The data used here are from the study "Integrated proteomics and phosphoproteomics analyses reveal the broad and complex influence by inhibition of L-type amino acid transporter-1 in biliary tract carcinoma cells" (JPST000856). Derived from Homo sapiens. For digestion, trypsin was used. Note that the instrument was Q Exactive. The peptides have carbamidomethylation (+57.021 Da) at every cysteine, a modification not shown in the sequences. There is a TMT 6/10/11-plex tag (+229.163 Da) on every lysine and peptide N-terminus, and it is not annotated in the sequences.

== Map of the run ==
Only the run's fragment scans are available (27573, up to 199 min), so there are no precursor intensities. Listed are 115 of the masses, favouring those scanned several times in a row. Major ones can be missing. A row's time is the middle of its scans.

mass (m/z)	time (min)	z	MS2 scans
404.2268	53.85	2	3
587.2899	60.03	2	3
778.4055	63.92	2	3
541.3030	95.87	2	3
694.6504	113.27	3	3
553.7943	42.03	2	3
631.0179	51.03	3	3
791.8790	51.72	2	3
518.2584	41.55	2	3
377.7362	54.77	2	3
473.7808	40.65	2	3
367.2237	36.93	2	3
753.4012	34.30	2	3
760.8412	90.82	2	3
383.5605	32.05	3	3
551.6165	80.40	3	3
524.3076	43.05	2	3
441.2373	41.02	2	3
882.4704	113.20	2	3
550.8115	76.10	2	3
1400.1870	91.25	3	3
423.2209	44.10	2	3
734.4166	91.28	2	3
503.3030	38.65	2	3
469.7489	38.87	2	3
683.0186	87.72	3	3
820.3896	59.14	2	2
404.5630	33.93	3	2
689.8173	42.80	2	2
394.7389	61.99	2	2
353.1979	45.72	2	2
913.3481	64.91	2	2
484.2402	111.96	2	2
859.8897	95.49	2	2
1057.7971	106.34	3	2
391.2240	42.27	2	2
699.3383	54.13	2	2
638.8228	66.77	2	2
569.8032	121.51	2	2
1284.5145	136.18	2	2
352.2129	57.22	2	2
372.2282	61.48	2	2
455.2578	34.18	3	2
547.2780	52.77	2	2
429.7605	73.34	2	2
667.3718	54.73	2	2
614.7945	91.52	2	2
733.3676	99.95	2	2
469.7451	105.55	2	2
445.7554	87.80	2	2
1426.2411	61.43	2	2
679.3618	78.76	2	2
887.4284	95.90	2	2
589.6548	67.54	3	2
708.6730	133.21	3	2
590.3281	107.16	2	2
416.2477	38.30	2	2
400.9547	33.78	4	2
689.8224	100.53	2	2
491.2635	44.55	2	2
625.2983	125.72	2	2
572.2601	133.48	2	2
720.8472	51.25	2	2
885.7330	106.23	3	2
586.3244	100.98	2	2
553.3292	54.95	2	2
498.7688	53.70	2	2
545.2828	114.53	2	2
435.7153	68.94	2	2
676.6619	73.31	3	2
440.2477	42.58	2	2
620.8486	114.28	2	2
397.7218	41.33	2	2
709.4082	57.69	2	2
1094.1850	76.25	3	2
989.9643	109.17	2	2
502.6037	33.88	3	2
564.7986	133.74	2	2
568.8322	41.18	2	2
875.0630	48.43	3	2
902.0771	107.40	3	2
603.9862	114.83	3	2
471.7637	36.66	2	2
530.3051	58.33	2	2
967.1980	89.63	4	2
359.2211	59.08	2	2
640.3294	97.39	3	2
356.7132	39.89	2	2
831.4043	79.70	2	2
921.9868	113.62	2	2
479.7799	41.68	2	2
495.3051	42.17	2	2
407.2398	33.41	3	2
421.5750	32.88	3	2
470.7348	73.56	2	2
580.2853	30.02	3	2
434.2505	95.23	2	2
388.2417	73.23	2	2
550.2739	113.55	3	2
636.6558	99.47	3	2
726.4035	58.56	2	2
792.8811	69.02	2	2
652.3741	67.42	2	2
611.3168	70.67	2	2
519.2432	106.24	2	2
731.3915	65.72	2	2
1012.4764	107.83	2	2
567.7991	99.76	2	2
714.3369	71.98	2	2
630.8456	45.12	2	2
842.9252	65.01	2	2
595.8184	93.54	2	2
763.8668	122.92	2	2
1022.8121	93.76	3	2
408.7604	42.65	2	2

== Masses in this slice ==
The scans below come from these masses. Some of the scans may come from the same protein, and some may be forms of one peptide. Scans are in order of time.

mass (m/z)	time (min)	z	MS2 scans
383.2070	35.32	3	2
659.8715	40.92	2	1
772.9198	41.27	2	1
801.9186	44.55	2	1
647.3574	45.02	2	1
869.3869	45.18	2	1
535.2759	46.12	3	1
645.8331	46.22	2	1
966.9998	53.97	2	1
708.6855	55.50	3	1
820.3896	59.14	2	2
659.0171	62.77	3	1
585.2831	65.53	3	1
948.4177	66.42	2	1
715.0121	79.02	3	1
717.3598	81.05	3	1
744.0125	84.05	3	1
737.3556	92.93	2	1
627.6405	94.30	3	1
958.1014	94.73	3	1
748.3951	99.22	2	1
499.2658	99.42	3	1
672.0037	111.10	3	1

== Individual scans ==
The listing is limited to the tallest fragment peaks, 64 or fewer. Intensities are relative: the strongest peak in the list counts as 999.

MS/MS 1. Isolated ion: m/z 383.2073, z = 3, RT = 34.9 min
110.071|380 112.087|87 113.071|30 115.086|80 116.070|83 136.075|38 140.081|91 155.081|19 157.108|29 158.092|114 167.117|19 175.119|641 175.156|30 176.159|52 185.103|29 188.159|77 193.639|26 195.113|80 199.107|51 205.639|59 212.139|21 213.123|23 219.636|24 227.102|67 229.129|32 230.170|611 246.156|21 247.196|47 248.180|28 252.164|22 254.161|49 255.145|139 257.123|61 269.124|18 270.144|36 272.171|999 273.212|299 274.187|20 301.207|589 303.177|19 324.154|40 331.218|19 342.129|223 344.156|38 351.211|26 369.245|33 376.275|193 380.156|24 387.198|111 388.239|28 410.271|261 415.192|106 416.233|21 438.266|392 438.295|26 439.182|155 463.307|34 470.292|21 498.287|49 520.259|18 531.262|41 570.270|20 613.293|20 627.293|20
ID: AHPPEDPR
Confidence: 95%
Ions assigned: {"imm H": 110.071, "imm R-NH3": 112.087, "y1-H2O": 157.108, "y1-NH3": 158.092, "int(PP-CO)": 167.117, "y1": 175.119, "int(PP)": 195.113, "int(PE-CO)": 199.107, "b2^2+": 219.636, "int(PE)": 227.102, "intact tag": 230.170, "y2-H2O": 254.161, "y2-NH3": 255.145, "y2": 272.171, "a1": 273.212, "b1": 301.207, "int(PPE)": 324.154, "int(PED)": 342.129, "y3": 387.198, "a2": 410.271, "b2": 438.266, "int(PPED)": 439.182, "y5": 613.293}

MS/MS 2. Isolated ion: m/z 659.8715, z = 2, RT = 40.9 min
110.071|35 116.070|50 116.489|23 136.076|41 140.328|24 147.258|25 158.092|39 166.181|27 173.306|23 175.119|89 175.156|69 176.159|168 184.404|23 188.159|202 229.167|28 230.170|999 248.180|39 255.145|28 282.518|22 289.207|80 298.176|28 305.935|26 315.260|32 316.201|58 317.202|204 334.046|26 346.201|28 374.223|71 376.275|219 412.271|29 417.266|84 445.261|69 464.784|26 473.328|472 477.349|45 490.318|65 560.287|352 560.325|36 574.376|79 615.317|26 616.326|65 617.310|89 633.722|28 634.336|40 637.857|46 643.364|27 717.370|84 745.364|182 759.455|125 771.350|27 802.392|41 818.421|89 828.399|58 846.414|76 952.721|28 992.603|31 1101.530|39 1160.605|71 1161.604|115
ID: SGADGQTPK
Confidence: 99%
Ions assigned: {"intact tag": 230.170, "a1": 289.207, "b1": 317.202, "b2": 374.223, "y1": 376.275, "a3": 417.266, "b3": 445.261, "y2": 473.328, "b4": 560.287, "y3": 574.376, "b5": 617.310, "a6": 717.370, "b6": 745.364, "y5": 759.455, "a7": 818.421, "b7-H2O": 828.399, "b7": 846.414}

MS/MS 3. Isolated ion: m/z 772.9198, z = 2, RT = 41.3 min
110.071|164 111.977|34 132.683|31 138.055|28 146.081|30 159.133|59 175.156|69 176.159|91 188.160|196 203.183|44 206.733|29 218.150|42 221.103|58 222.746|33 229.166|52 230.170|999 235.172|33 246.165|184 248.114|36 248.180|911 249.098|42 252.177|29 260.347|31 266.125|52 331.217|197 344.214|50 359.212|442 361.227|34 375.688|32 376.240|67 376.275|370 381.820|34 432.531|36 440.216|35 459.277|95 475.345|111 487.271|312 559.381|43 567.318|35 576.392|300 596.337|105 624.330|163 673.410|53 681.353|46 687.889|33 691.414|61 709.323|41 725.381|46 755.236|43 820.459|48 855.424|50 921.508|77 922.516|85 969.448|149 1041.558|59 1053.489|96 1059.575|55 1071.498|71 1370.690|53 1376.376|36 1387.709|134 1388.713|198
ID: EQHTEDTVK
Confidence: 99%
Ions assigned: {"imm H": 110.071, "intact tag": 230.170, "a1": 331.217, "b1": 359.212, "y1": 376.275, "a2": 459.277, "y2": 475.345, "b2": 487.271, "y3": 576.392, "a3": 596.337, "b3": 624.330, "y4-H2O": 673.410, "y4": 691.414, "b4": 725.381, "y5": 820.459, "y6": 921.508, "y6 isotope": 922.516, "b6": 969.448}

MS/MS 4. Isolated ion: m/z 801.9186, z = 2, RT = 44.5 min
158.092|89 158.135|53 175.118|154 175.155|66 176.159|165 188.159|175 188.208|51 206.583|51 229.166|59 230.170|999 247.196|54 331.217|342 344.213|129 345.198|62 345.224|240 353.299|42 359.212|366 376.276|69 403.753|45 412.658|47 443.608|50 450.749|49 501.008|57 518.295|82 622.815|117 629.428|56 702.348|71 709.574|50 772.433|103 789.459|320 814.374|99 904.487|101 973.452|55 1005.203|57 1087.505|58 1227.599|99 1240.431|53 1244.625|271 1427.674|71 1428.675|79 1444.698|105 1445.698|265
ID: EPNEDCKPR
Confidence: 98%
Ions assigned: {"y1-NH3": 158.092, "y1": 175.118, "intact tag": 230.170, "a1": 331.217, "b1": 359.212, "y8^2+": 622.815, "y3": 629.428, "y4-NH3": 772.433, "y4": 789.459, "b5": 814.374, "y5": 904.487, "int(PNEDCK)": 973.452, "y8-NH3": 1227.599, "y8": 1244.625}

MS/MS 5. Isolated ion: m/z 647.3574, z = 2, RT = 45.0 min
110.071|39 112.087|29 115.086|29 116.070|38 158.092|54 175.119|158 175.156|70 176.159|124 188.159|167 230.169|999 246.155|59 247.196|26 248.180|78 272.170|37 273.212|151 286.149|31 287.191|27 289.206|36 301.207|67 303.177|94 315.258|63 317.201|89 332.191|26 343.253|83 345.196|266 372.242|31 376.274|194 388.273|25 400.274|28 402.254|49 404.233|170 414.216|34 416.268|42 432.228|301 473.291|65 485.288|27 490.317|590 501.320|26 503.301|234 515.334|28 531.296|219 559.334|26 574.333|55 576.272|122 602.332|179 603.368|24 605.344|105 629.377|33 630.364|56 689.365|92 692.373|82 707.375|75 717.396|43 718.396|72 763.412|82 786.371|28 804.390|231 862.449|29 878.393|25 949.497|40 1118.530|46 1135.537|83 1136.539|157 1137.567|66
ID: DSVASN(deam)NK
Confidence: 99%
Ions assigned: {"intact tag": 230.169, "a1": 317.201, "b1": 345.196, "y1": 376.274, "a2": 404.233, "b2-H2O": 414.216, "b2": 432.228, "y2-NH3": 473.291, "y2": 490.317, "a3": 503.301, "b3": 531.296, "a4": 574.333, "b4": 602.332, "y3": 605.344, "b5": 689.365, "y4": 692.373, "y5": 763.412, "b6": 804.390}

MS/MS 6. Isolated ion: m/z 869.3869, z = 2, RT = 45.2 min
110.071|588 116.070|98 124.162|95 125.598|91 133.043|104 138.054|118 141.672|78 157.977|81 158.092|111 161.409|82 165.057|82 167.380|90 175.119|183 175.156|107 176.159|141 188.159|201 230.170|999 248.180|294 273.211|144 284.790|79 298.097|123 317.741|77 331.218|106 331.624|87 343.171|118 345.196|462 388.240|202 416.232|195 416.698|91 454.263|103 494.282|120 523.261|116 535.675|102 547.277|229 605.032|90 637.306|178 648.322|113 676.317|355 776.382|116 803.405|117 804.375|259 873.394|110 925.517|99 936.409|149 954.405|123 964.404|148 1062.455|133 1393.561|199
ID: DAMEQCHNYNAR
Confidence: 99%
Ions assigned: {"imm H": 110.071, "imm C(cam)": 133.043, "y1-NH3": 158.092, "y1": 175.119, "intact tag": 230.170, "int(CH)": 298.097, "y3-NH3": 343.171, "b1": 345.196, "a2": 388.240, "b2": 416.232, "y4": 523.261, "b3": 547.277, "y5": 637.306, "a4": 648.322, "b4": 676.317, "a5": 776.382, "b5": 804.375, "a6": 936.409, "b6": 964.404, "y8": 1062.455, "y11": 1393.561}

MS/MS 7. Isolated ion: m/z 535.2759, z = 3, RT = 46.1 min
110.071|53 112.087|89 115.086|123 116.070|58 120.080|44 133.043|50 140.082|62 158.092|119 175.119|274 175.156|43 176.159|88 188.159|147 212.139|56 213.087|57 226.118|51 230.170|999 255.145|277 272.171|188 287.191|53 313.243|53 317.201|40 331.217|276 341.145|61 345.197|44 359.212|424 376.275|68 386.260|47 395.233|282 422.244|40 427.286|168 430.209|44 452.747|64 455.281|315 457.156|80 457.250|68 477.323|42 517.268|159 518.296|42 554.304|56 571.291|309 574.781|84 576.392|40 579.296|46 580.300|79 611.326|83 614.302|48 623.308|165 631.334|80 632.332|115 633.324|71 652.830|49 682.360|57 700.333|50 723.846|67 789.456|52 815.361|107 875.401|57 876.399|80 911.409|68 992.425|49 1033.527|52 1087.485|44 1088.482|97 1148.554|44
Compared with scan 4, the neutral mass is about 0.98 Da heavier. Shared peaks include scan 4's b1, y1 and y4. Shifted by that mass, divided by the ion's charge: scan 4's b5 to 815.361, y8^2+ to 623.308.
ID: EPN(deam)EDCKPR
Confidence: 99%
Ions assigned: {"imm R-NH3": 112.087, "imm C(cam)": 133.043, "y1-NH3": 158.092, "y1": 175.119, "int(PN(deam))": 213.087, "intact tag": 230.170, "y2-NH3": 255.145, "y2": 272.171, "a1": 331.217, "b1": 359.212, "y4^2+": 395.233, "y5^2+": 452.747, "int(PN(deam)ED)": 457.156, "y6^2+": 517.268, "int(CK)": 518.296, "b3": 571.291, "y7^2+": 574.781, "y8-H2O^2+": 614.302, "y8^2+": 623.308, "int(DCK)": 633.324, "b4": 700.333, "y4": 789.456, "b5": 815.361, "y6": 1033.527, "y7": 1148.554}

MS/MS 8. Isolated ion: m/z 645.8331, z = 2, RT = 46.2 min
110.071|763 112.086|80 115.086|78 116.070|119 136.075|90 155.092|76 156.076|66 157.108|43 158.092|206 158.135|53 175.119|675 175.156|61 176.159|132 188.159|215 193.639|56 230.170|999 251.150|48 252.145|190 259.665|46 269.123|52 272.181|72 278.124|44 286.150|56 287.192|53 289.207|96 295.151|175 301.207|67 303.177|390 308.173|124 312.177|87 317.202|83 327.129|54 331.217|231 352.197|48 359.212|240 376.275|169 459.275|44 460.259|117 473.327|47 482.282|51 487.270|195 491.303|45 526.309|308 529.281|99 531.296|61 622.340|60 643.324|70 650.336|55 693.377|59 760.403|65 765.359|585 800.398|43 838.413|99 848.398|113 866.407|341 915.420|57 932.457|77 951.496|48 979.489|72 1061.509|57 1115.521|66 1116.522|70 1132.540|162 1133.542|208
ID: EQYDTIHR
Confidence: 99%
Ions assigned: {"imm H": 110.071, "imm R-NH3": 112.086, "imm Y": 136.075, "y1-H2O": 157.108, "y1-NH3": 158.092, "y1": 175.119, "intact tag": 230.170, "int(IH)": 251.150, "y2-NH3": 295.151, "y2": 312.177, "a1": 331.217, "int(TIH)": 352.197, "b1": 359.212, "a2": 459.275, "b2": 487.270, "y4": 526.309, "a3": 622.340, "b3": 650.336, "b4": 765.359, "a5": 838.413, "b5-H2O": 848.398, "b5": 866.407, "y7": 932.457, "a6": 951.496, "b6": 979.489}

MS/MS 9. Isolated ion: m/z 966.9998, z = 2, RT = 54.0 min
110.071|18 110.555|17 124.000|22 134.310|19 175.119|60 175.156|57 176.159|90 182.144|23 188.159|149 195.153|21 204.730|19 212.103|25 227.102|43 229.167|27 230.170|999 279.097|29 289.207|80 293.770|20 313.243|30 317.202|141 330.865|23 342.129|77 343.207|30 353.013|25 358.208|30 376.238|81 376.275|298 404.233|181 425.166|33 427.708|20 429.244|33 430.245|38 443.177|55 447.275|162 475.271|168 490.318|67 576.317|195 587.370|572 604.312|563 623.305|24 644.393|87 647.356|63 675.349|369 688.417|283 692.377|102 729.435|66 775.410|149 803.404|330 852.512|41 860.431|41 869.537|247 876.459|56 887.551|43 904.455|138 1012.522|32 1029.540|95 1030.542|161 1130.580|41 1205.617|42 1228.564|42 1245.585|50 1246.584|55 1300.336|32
ID: SSAEAQTPEDTPNK
Confidence: 99%
Ions assigned: {"int(PN)": 212.103, "int(PE)": 227.102, "intact tag": 230.170, "a1": 289.207, "b1": 317.202, "int(PED)": 342.129, "a2": 376.238, "y1": 376.275, "b2": 404.233, "int(TPED)": 443.177, "a3": 447.275, "b3": 475.271, "y2": 490.318, "a4": 576.317, "y3": 587.370, "b4": 604.312, "a5": 647.356, "b5": 675.349, "y4": 688.417, "a6": 775.410, "b6": 803.404, "a7": 876.459, "b7": 904.455, "y7-NH3": 1012.522, "y7": 1029.540, "y8": 1130.580, "b10": 1245.585, "b10 isotope": 1246.584}

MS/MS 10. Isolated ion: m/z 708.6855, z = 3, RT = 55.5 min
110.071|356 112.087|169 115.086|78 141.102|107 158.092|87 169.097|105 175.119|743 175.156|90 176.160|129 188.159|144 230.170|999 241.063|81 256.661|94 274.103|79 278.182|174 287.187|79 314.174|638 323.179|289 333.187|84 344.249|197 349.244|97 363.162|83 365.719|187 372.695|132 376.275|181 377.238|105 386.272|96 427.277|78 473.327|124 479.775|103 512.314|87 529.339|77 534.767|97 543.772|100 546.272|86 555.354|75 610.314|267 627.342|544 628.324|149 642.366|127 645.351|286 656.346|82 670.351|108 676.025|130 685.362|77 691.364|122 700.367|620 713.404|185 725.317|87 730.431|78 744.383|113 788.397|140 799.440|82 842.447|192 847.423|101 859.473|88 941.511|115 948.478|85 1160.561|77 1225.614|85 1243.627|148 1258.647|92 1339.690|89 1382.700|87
ID: RGS(ph)DPASGEVEASQLRR
Confidence: 90%
Ions assigned: {"imm R-NH3": 112.087, "int(PA-CO)": 141.102, "y1-NH3": 158.092, "int(PA)": 169.097, "y1": 175.119, "intact tag": 230.170, "b3-H3PO4^2+": 256.661, "int(SGE)": 274.103, "b4-H3PO4^2+": 314.174, "b4^2+": 363.162, "y6^2+": 365.719, "b1": 386.272, "y3-NH3": 427.277, "y8^2+": 479.775, "b3-H3PO4": 512.314, "b9-H3PO4^2+": 534.767, "b4-H3PO4": 627.342, "y5-NH3": 642.366, "prec-H3PO4^3+": 676.025, "y13-H2O^2+": 691.364, "y13^2+": 700.367, "y6-NH3": 713.404, "b4": 725.317, "y6": 730.431, "y7-NH3": 842.447, "y7": 859.473, "y8-NH3": 941.511, "y13-NH3": 1382.700}

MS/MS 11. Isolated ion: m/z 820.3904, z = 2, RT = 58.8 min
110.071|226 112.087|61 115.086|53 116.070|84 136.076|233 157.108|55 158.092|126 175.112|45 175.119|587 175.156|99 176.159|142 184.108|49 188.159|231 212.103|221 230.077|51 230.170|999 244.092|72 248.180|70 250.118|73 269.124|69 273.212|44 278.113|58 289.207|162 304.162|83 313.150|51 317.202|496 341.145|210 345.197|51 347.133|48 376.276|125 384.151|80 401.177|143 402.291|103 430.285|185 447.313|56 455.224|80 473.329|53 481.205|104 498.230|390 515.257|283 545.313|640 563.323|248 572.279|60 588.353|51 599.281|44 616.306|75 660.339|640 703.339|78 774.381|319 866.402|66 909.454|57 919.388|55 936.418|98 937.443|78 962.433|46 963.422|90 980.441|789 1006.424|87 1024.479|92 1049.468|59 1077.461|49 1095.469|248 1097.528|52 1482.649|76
ID: SLDN(deam)NYSTPNER
Confidence: 99%
Ions assigned: {"imm R-NH3": 112.087, "imm Y": 136.076, "y1-H2O": 157.108, "y1-NH3": 158.092, "y1": 175.119, "int(PN-CO)": 184.108, "int(PN)": 212.103, "int(N(deam)N)": 230.077, "intact tag": 230.170, "int(NE)": 244.092, "int(NY-CO)": 250.118, "int(NY)": 278.113, "a1": 289.207, "y2": 304.162, "int(TPN)": 313.150, "b1": 317.202, "int(PNE)": 341.145, "y3-NH3": 401.177, "a2": 402.291, "b2": 430.285, "y4-NH3": 498.230, "y4": 515.257, "b3": 545.313, "y5-NH3": 599.281, "y5": 616.306, "b4": 660.339, "y6": 703.339, "b5": 774.381, "y7": 866.402, "a6": 909.454, "b6": 937.443, "y8-H2O": 962.433, "y8-NH3": 963.422, "y8": 980.441, "b7": 1024.479, "y9-H2O": 1077.461, "y9": 1095.469}

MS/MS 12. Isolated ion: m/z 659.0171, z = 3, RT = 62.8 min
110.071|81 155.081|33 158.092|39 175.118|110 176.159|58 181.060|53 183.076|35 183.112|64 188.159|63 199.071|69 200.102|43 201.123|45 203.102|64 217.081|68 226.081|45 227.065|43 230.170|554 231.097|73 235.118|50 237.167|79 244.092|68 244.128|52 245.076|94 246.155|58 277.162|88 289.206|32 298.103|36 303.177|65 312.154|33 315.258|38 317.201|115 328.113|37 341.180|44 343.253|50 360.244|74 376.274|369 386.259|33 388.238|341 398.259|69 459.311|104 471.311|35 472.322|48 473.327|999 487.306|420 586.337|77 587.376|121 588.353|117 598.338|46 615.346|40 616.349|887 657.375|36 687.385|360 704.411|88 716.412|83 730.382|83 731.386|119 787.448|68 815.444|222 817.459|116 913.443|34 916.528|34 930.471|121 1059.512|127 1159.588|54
ID: SAVEAQN(deam)EVTENPK
Confidence: 99%
Ions assigned: {"int(VT-H2O)": 183.112, "int(AQ)": 200.102, "int(VT)": 201.123, "int(TE-CO)": 203.102, "int(N(deam)E-CO)": 217.081, "int(N(deam)E-H2O)": 227.065, "intact tag": 230.170, "int(TE)": 231.097, "y2^2+": 237.167, "int(QN(deam))": 244.092, "int(N(deam)E)": 245.076, "a1": 289.206, "b1": 317.201, "a2": 360.244, "y1": 376.274, "b2": 388.238, "a3": 459.311, "y2": 473.327, "b3": 487.306, "y3": 587.376, "a4": 588.353, "b4-H2O": 598.338, "b4": 616.349, "b5": 687.385, "y4": 716.412, "a6": 787.448, "b6": 815.444, "y5": 817.459, "b7-NH3": 913.443, "y6": 916.528, "b7": 930.471, "b8": 1059.512}

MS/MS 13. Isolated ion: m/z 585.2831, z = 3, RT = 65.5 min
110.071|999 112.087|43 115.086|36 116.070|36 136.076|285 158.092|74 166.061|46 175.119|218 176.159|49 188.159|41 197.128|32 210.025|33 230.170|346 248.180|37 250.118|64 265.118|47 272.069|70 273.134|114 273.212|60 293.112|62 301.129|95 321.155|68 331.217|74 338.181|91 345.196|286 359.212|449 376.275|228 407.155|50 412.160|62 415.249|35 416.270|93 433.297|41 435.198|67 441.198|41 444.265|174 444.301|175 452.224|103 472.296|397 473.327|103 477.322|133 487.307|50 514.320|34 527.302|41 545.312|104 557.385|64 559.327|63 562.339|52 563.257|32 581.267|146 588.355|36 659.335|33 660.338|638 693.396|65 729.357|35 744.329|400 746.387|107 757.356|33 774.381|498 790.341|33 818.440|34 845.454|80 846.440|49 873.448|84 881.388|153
ID: DVTN(deam)NVHYENYR
Confidence: 95%
Ions assigned: {"imm H": 110.071, "imm R-NH3": 112.087, "imm Y": 136.076, "y1-NH3": 158.092, "y1": 175.119, "intact tag": 230.170, "int(YE-CO)": 265.118, "int(HY-CO)": 273.134, "int(YE)": 293.112, "int(HY)": 301.129, "y2-NH3": 321.155, "y2": 338.181, "b1": 345.196, "int(YEN)": 407.155, "a2": 416.270, "y3-NH3": 435.198, "y6^2+": 441.198, "b2": 444.265, "y3": 452.224, "b3-H2O": 527.302, "b3": 545.312, "y4-H2O": 563.257, "y4": 581.267, "b4": 660.338, "y5": 744.329, "a5": 746.387, "b5-NH3": 757.356, "b5": 774.381, "a6": 845.454, "b6": 873.448, "y6": 881.388}

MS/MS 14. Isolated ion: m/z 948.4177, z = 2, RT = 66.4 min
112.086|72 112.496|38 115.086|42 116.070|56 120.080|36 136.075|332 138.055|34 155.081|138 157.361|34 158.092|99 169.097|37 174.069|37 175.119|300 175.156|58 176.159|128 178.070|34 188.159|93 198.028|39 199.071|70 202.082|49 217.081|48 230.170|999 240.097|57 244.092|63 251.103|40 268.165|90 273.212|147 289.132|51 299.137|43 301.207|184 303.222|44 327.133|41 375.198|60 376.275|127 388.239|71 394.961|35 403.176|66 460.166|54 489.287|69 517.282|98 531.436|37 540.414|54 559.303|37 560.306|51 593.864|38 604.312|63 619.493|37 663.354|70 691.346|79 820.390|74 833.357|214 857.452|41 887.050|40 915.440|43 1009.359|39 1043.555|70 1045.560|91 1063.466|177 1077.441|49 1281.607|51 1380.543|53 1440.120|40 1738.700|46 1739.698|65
ID: ASESSEQDYYSNMR
Confidence: 99%
Ions assigned: {"imm R-NH3": 112.086, "imm Y": 136.075, "y1-NH3": 158.092, "y1": 175.119, "intact tag": 230.170, "a1": 273.212, "y2-NH3": 289.132, "b1": 301.207, "b2": 388.239, "y3-NH3": 403.176, "int(SEQD)": 460.166, "a3": 489.287, "b3": 517.282, "b4": 604.312, "a5": 663.354, "b5": 691.346, "b6": 820.390, "y6": 833.357, "b8": 1063.466}

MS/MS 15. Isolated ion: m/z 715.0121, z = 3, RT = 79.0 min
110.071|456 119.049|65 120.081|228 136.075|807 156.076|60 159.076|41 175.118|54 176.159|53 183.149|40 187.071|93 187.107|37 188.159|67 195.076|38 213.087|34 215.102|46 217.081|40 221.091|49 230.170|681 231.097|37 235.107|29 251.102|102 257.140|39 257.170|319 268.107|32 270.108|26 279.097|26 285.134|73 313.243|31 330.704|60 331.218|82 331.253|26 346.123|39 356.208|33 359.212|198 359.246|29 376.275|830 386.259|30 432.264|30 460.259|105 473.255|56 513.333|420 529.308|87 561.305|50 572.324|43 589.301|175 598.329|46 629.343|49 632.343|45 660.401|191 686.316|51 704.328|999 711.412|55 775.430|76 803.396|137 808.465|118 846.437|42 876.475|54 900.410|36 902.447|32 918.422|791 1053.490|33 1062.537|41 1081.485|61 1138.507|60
ID: ETEDVDYGETDFHK
Confidence: 99%
Ions assigned: {"imm H": 110.071, "imm F": 120.081, "imm Y": 136.075, "int(GE-CO)": 159.076, "int(GE)": 187.071, "int(DV-CO)": 187.107, "int(TE-H2O)": 213.087, "int(DV)": 215.102, "int(TD)": 217.081, "int(YG)": 221.091, "intact tag": 230.170, "int(TE)": 231.097, "int(DY-CO)": 251.102, "int(FH-CO)": 257.140, "y2^2+": 257.170, "int(DY)": 279.097, "int(FH)": 285.134, "y3^2+": 330.704, "a1": 331.218, "int(TED)": 346.123, "b1": 359.212, "y1-NH3": 359.246, "y1": 376.275, "a2": 432.264, "b2": 460.259, "y2": 513.333, "a3": 561.305, "b3": 589.301, "y3": 660.401, "b4-H2O": 686.316, "b4": 704.328, "y4": 775.430, "b5": 803.396, "y5": 876.475, "b6-H2O": 900.410, "b6": 918.422, "a7": 1053.490, "y7": 1062.537, "b7": 1081.485, "b8": 1138.507}

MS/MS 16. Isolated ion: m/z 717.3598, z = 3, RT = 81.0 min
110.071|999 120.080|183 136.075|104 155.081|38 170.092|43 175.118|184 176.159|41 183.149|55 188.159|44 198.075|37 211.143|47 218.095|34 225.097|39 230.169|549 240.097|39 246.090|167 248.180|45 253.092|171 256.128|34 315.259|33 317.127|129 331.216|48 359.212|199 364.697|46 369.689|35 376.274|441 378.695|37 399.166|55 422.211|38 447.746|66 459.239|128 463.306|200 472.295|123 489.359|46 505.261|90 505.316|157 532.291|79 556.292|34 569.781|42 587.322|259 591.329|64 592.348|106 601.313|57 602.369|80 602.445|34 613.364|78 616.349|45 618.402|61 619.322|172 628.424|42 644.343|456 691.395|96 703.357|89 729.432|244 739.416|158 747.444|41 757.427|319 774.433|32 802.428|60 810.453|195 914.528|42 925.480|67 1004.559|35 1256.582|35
ID: SQSSHSYDDSTLPLIDR
Confidence: 90%
Ions assigned: {"imm H": 110.071, "imm Y": 136.075, "y1": 175.118, "intact tag": 230.169, "b5-H2O^2+": 369.689, "b5^2+": 378.695, "b6^2+": 422.211, "b3": 532.291, "a4": 591.329, "b4-H2O": 601.313, "y5": 613.364, "b4": 619.322, "y8": 914.528}

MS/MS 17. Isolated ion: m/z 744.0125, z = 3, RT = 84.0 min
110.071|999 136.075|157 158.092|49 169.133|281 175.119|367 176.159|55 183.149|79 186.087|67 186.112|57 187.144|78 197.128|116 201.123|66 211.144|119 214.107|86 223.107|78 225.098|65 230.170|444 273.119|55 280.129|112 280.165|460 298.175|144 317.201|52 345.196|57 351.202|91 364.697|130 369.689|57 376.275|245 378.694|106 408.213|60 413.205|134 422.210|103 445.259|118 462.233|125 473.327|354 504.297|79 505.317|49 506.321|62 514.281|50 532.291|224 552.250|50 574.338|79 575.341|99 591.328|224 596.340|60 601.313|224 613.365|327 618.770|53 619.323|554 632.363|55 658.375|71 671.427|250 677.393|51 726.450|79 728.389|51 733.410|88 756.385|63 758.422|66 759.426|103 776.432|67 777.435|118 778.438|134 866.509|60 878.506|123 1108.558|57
Against scan 16, the neutral mass is about 79.96 Da heavier. Shared peaks include scan 16's b3, b4, b5^2+, y1 and y5.
ID: SQSSHS(ph)YDDSTLPLIDR
Confidence: 55%
Competing matches: SQSSHSYDDS(ph)TLPLIDR (prob. 20%); SQSSHSY(ph)DDSTLPLIDR (prob. 10%); SQSSHSYDDST(ph)LPLIDR (prob. 10%)
Ions assigned (top candidate): {"imm H": 110.071, "imm Y": 136.075, "y1-NH3": 158.092, "y1": 175.119, "int(LP-CO)": 183.149, "int(LP)": 211.144, "int(SH)": 225.098, "intact tag": 230.170, "y2-NH3": 273.119, "b1": 317.201, "b5-H2O^2+": 369.689, "b5^2+": 378.694, "b6-H3PO4^2+": 413.205, "b2": 445.259, "a3": 504.297, "b3-H2O": 514.281, "b3": 532.291, "b8-H3PO4^2+": 552.250, "a4": 591.328, "y5-NH3": 596.340, "b4-H2O": 601.313, "y5": 613.365, "b4": 619.323, "y6": 726.450, "a5": 728.389, "b5": 756.385}

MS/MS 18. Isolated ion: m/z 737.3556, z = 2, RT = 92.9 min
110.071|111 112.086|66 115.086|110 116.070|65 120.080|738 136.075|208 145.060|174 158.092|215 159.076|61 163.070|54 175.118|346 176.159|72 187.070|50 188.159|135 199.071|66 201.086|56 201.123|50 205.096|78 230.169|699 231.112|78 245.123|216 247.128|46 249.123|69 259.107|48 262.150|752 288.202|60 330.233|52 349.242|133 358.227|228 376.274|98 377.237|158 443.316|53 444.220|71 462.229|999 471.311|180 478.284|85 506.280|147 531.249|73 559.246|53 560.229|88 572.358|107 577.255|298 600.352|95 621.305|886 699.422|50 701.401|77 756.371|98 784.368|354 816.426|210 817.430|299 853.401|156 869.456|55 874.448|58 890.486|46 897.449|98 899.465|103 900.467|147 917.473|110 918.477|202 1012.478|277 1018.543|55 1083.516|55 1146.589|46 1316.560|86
ID: FEDYLN(deam)AESR
Confidence: 99%
Ions assigned: {"imm R-NH3": 112.086, "imm F": 120.080, "imm Y": 136.075, "y1-NH3": 158.092, "int(N(deam)A-CO)": 159.076, "y1": 175.118, "int(N(deam)A)": 187.070, "int(AE)": 201.086, "intact tag": 230.169, "y2-NH3": 245.123, "y2": 262.150, "a1": 349.242, "b1": 377.237, "y4-H2O": 444.220, "y4": 462.229, "a2": 478.284, "b2": 506.280, "y5-H2O": 559.246, "y5-NH3": 560.229, "y5": 577.255, "b3": 621.305, "a4": 756.371, "b4": 784.368, "y7": 853.401, "a5": 869.456, "b5": 897.449, "b6": 1012.478, "b7": 1083.516}

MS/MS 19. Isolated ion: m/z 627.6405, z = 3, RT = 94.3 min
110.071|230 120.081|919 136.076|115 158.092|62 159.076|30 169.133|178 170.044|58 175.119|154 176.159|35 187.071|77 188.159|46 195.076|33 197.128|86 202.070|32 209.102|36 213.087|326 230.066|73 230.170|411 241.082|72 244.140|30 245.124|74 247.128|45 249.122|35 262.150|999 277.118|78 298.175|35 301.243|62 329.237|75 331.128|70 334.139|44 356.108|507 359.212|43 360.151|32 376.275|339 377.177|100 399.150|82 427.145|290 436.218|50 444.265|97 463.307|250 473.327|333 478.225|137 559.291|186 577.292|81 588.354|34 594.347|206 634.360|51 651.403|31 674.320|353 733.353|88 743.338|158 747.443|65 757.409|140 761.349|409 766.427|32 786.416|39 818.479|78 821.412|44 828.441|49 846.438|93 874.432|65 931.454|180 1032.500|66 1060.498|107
ID: VDDDSLGEFPVTN(deam)SR
Confidence: 99%
Ions assigned: {"imm F": 120.081, "y1-NH3": 158.092, "int(GE-CO)": 159.076, "int(PV-CO)": 169.133, "y1": 175.119, "int(GE)": 187.071, "int(PV)": 197.128, "intact tag": 230.170, "y2-H2O": 244.140, "y2-NH3": 245.124, "int(EF-CO)": 249.122, "y2": 262.150, "int(EF)": 277.118, "int(PVT)": 298.175, "a1": 301.243, "b1": 329.237, "int(GEF)": 334.139, "y3-NH3": 360.151, "y3": 377.177, "b2": 444.265, "y4": 478.225, "b3": 559.291, "y5": 577.292, "b4": 674.320, "a5": 733.353, "b5-H2O": 743.338, "b5": 761.349, "y7": 821.412, "a6": 846.438, "b6": 874.432, "b7": 931.454, "a8": 1032.500, "b8": 1060.498}

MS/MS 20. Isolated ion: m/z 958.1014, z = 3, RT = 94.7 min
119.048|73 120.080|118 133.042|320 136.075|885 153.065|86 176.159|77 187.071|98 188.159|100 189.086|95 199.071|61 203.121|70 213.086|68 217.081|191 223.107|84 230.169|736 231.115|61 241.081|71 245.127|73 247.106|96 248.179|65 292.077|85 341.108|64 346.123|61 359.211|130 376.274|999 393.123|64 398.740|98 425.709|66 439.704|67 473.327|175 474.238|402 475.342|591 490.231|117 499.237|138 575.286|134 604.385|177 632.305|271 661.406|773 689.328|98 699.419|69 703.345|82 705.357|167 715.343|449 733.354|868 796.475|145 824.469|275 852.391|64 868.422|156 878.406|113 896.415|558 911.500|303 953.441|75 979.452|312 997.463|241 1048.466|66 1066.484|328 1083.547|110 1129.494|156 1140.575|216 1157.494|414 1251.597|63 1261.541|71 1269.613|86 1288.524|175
ID: EDTGTYTCMVSEEGGN(deam)SYGEVK
Confidence: 95%
Ions assigned: {"imm C(cam)": 133.042, "imm Y": 136.075, "int(EG)": 187.071, "int(DT-CO)": 189.086, "int(DT-H2O)": 199.071, "int(MV-CO)": 203.121, "int(DT)": 217.081, "intact tag": 230.169, "int(MV)": 231.115, "int(CM)": 292.077, "int(SEE)": 346.123, "b1": 359.211, "y1": 376.274, "int(TCM)": 393.123, "b2": 474.238, "y2": 475.342, "b3": 575.286, "y3": 604.385, "b4": 632.305, "y4": 661.406, "a5": 705.357, "b5-H2O": 715.343, "b5": 733.354, "y5": 824.469, "a6": 868.422, "b6-H2O": 878.406, "b6": 896.415, "y6": 911.500, "b7-H2O": 979.452, "b7": 997.463, "y8": 1083.547, "a8": 1129.494, "y9": 1140.575, "b8": 1157.494, "y10-H2O": 1251.597, "y10": 1269.613, "b9": 1288.524}

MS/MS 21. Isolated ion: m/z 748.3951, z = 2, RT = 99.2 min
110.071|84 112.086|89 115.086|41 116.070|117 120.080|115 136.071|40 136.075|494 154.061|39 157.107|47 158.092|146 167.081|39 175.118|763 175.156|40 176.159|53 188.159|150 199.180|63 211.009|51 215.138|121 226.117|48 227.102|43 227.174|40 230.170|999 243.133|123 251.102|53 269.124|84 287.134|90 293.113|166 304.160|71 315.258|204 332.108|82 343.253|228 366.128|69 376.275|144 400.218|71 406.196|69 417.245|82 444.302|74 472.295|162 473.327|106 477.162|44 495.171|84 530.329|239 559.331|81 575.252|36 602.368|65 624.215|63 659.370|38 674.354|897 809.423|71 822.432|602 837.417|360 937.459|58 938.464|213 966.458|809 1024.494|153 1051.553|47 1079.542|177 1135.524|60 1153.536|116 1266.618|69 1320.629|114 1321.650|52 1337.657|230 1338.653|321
ID: LESDYEILER
Confidence: 99%
Ions assigned: {"imm R-NH3": 112.086, "imm Y": 136.075, "y1-H2O": 157.107, "y1-NH3": 158.092, "y1": 175.118, "int(IL-CO)": 199.180, "int(EI-CO)": 215.138, "int(IL)": 227.174, "intact tag": 230.170, "int(EI)": 243.133, "y2-NH3": 287.134, "int(YE)": 293.113, "y2": 304.160, "a1": 315.258, "int(ESD)": 332.108, "b1": 343.253, "int(SDY)": 366.128, "y3-NH3": 400.218, "int(YEI)": 406.196, "y3": 417.245, "a2": 444.302, "b2": 472.295, "int(ESDY)": 495.171, "y4": 530.329, "b3": 559.331, "y5": 659.370, "b4": 674.354, "a5": 809.423, "y6": 822.432, "b5": 837.417, "y7": 937.459, "a6": 938.464, "b6": 966.458, "y8": 1024.494, "a7": 1051.553, "b7": 1079.542, "y9-H2O": 1135.524, "y9": 1153.536}

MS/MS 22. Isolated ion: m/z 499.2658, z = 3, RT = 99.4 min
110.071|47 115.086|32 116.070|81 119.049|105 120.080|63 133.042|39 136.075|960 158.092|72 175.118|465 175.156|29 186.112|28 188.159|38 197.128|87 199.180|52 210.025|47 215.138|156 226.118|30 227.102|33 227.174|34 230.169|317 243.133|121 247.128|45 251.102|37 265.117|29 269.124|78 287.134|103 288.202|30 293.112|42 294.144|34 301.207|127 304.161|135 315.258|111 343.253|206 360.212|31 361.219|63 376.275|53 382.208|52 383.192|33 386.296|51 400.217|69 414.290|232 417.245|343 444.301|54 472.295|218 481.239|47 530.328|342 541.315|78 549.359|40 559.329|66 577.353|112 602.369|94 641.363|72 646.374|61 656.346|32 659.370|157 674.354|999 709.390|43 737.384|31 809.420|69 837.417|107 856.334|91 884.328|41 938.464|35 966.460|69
The same neutral mass as scan 21, in a different charge state and at about the same time. Recurring here: that scan's b4, b5, b6, y1, y2, y3, y4 and y5.
ID: LESDYEILER
Confidence: 99%
Ions assigned: {"imm Y": 136.075, "y1-NH3": 158.092, "y1": 175.118, "int(IL-CO)": 199.180, "int(EI-CO)": 215.138, "int(IL)": 227.174, "intact tag": 230.169, "int(EI)": 243.133, "int(YE-CO)": 265.117, "y2-NH3": 287.134, "int(YE)": 293.112, "y2": 304.161, "a1": 315.258, "b1": 343.253, "y3-NH3": 400.217, "y3": 417.245, "a2": 444.301, "b2": 472.295, "y4": 530.328, "b3-H2O": 541.315, "b3": 559.329, "y5-H2O": 641.363, "b4-H2O": 656.346, "y5": 659.370, "b4": 674.354, "a5": 809.420, "b5": 837.417, "a6": 938.464, "b6": 966.460}

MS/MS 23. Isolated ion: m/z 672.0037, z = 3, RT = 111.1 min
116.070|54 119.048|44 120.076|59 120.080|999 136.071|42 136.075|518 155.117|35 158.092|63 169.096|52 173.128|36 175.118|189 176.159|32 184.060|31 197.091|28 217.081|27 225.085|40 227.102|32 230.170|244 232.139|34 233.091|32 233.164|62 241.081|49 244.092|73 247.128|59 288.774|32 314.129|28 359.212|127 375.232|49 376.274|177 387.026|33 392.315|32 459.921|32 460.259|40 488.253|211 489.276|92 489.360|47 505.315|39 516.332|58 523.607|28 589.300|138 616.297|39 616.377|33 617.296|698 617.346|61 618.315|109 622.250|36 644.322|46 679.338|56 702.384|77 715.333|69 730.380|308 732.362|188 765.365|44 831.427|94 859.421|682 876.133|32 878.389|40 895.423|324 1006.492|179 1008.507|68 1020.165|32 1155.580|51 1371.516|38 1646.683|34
ID: EEEIEFLYNENTVR
Confidence: 99%
Ions assigned: {"imm F": 120.080, "imm Y": 136.075, "y1-NH3": 158.092, "y1": 175.118, "intact tag": 230.170, "int(NE)": 244.092, "b1": 359.212, "y3": 375.232, "a2": 460.259, "b2": 488.253, "y4": 489.276, "a3": 589.300, "b3": 617.296, "y5": 618.315, "a4": 702.384, "y6-NH3": 715.333, "b4": 730.380, "y6": 732.362, "a5": 831.427, "b5": 859.421, "y7-NH3": 878.389, "y7": 895.423, "b6": 1006.492, "y8": 1008.507, "y9": 1155.580}

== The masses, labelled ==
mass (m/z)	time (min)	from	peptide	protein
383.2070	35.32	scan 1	AHPPEDPR	DPF2
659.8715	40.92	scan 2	SGADGQTPK	TGOLN2
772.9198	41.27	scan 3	EQHTEDTVK	LRRFIP1
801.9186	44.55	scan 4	EPNEDCKPR	CTNND1
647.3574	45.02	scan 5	DSVASN(deam)NK	NOL8
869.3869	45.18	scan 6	DAMEQCHNYNAR	DPF2
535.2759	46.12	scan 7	EPN(deam)EDCKPR	CTNND1
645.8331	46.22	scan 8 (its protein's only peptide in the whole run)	EQYDTIHR	CWC22 (rests on one peptide)
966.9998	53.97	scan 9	SSAEAQTPEDTPNK	TGOLN2
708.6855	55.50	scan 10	RGS(ph)DPASGEVEASQLRR	TMEM40
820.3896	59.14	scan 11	SLDN(deam)NYSTPNER	CTNND1
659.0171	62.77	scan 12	SAVEAQN(deam)EVTENPK	LRRFIP1
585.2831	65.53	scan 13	DVTN(deam)NVHYENYR	SEPTIN7
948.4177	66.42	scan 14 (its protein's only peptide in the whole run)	ASESSEQDYYSNMR	RBM45 (rests on one peptide)
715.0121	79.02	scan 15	ETEDVDYGETDFHK	TMEM40
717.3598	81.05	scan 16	SQSSHSYDDSTLPLIDR	CTNND1
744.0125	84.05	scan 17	SQSSHS(ph)YDDSTLPLIDR (site uncertain)	CTNND1
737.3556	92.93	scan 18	FEDYLN(deam)AESR	SEPTIN7
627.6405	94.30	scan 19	VDDDSLGEFPVTN(deam)SR	DPF2
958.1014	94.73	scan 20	EDTGTYTCMVSEEGGN(deam)SYGEVK	F11R
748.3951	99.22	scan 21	LESDYEILER	IARS1
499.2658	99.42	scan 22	LESDYEILER	IARS1
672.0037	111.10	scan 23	EEEIEFLYNENTVR	IARS1

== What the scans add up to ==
- Scans 1, 6 and 19: 3 peptides of Zinc finger protein ubi-d4 (DPF2, Q92785). These scans cover residues 19-30, 85-92 and 138-152 of its 391 residues.
- Scans 2 and 9: 2 peptides of Trans-Golgi network integral membrane protein 2 (TGOLN2, O43493). These scans cover residues 70-83 and 182-190 of its 437 residues.
- Scans 3 and 12: 2 peptides of Leucine-rich repeat flightless-interacting protein 1 (LRRFIP1, Q32MZ4). These scans cover residues 324-332 and 618-631 of its 808 residues.
- Scans 4, 7, 11, 16 and 17: 3 peptides of Catenin delta-1 (CTNND1, O60716). These scans cover residues 511-519, 859-875 and 899-910 of its 968 residues.
- Scans 10 and 15: 2 peptides of Transmembrane protein 40 (TMEM40, Q8WWA1). These scans cover residues 19-32 and 135-151 of its 233 residues.
- Scans 13 and 18: 2 peptides of Septin-7 (SEPTIN7, Q16181). These scans cover residues 138-147 and 299-310 of its 437 residues.
- Scans 21, 22 and 23: 2 peptides of Isoleucine--tRNA ligase, cytoplasmic (IARS1, P41252). These scans cover residues 269-278 and 673-686 of its 1262 residues.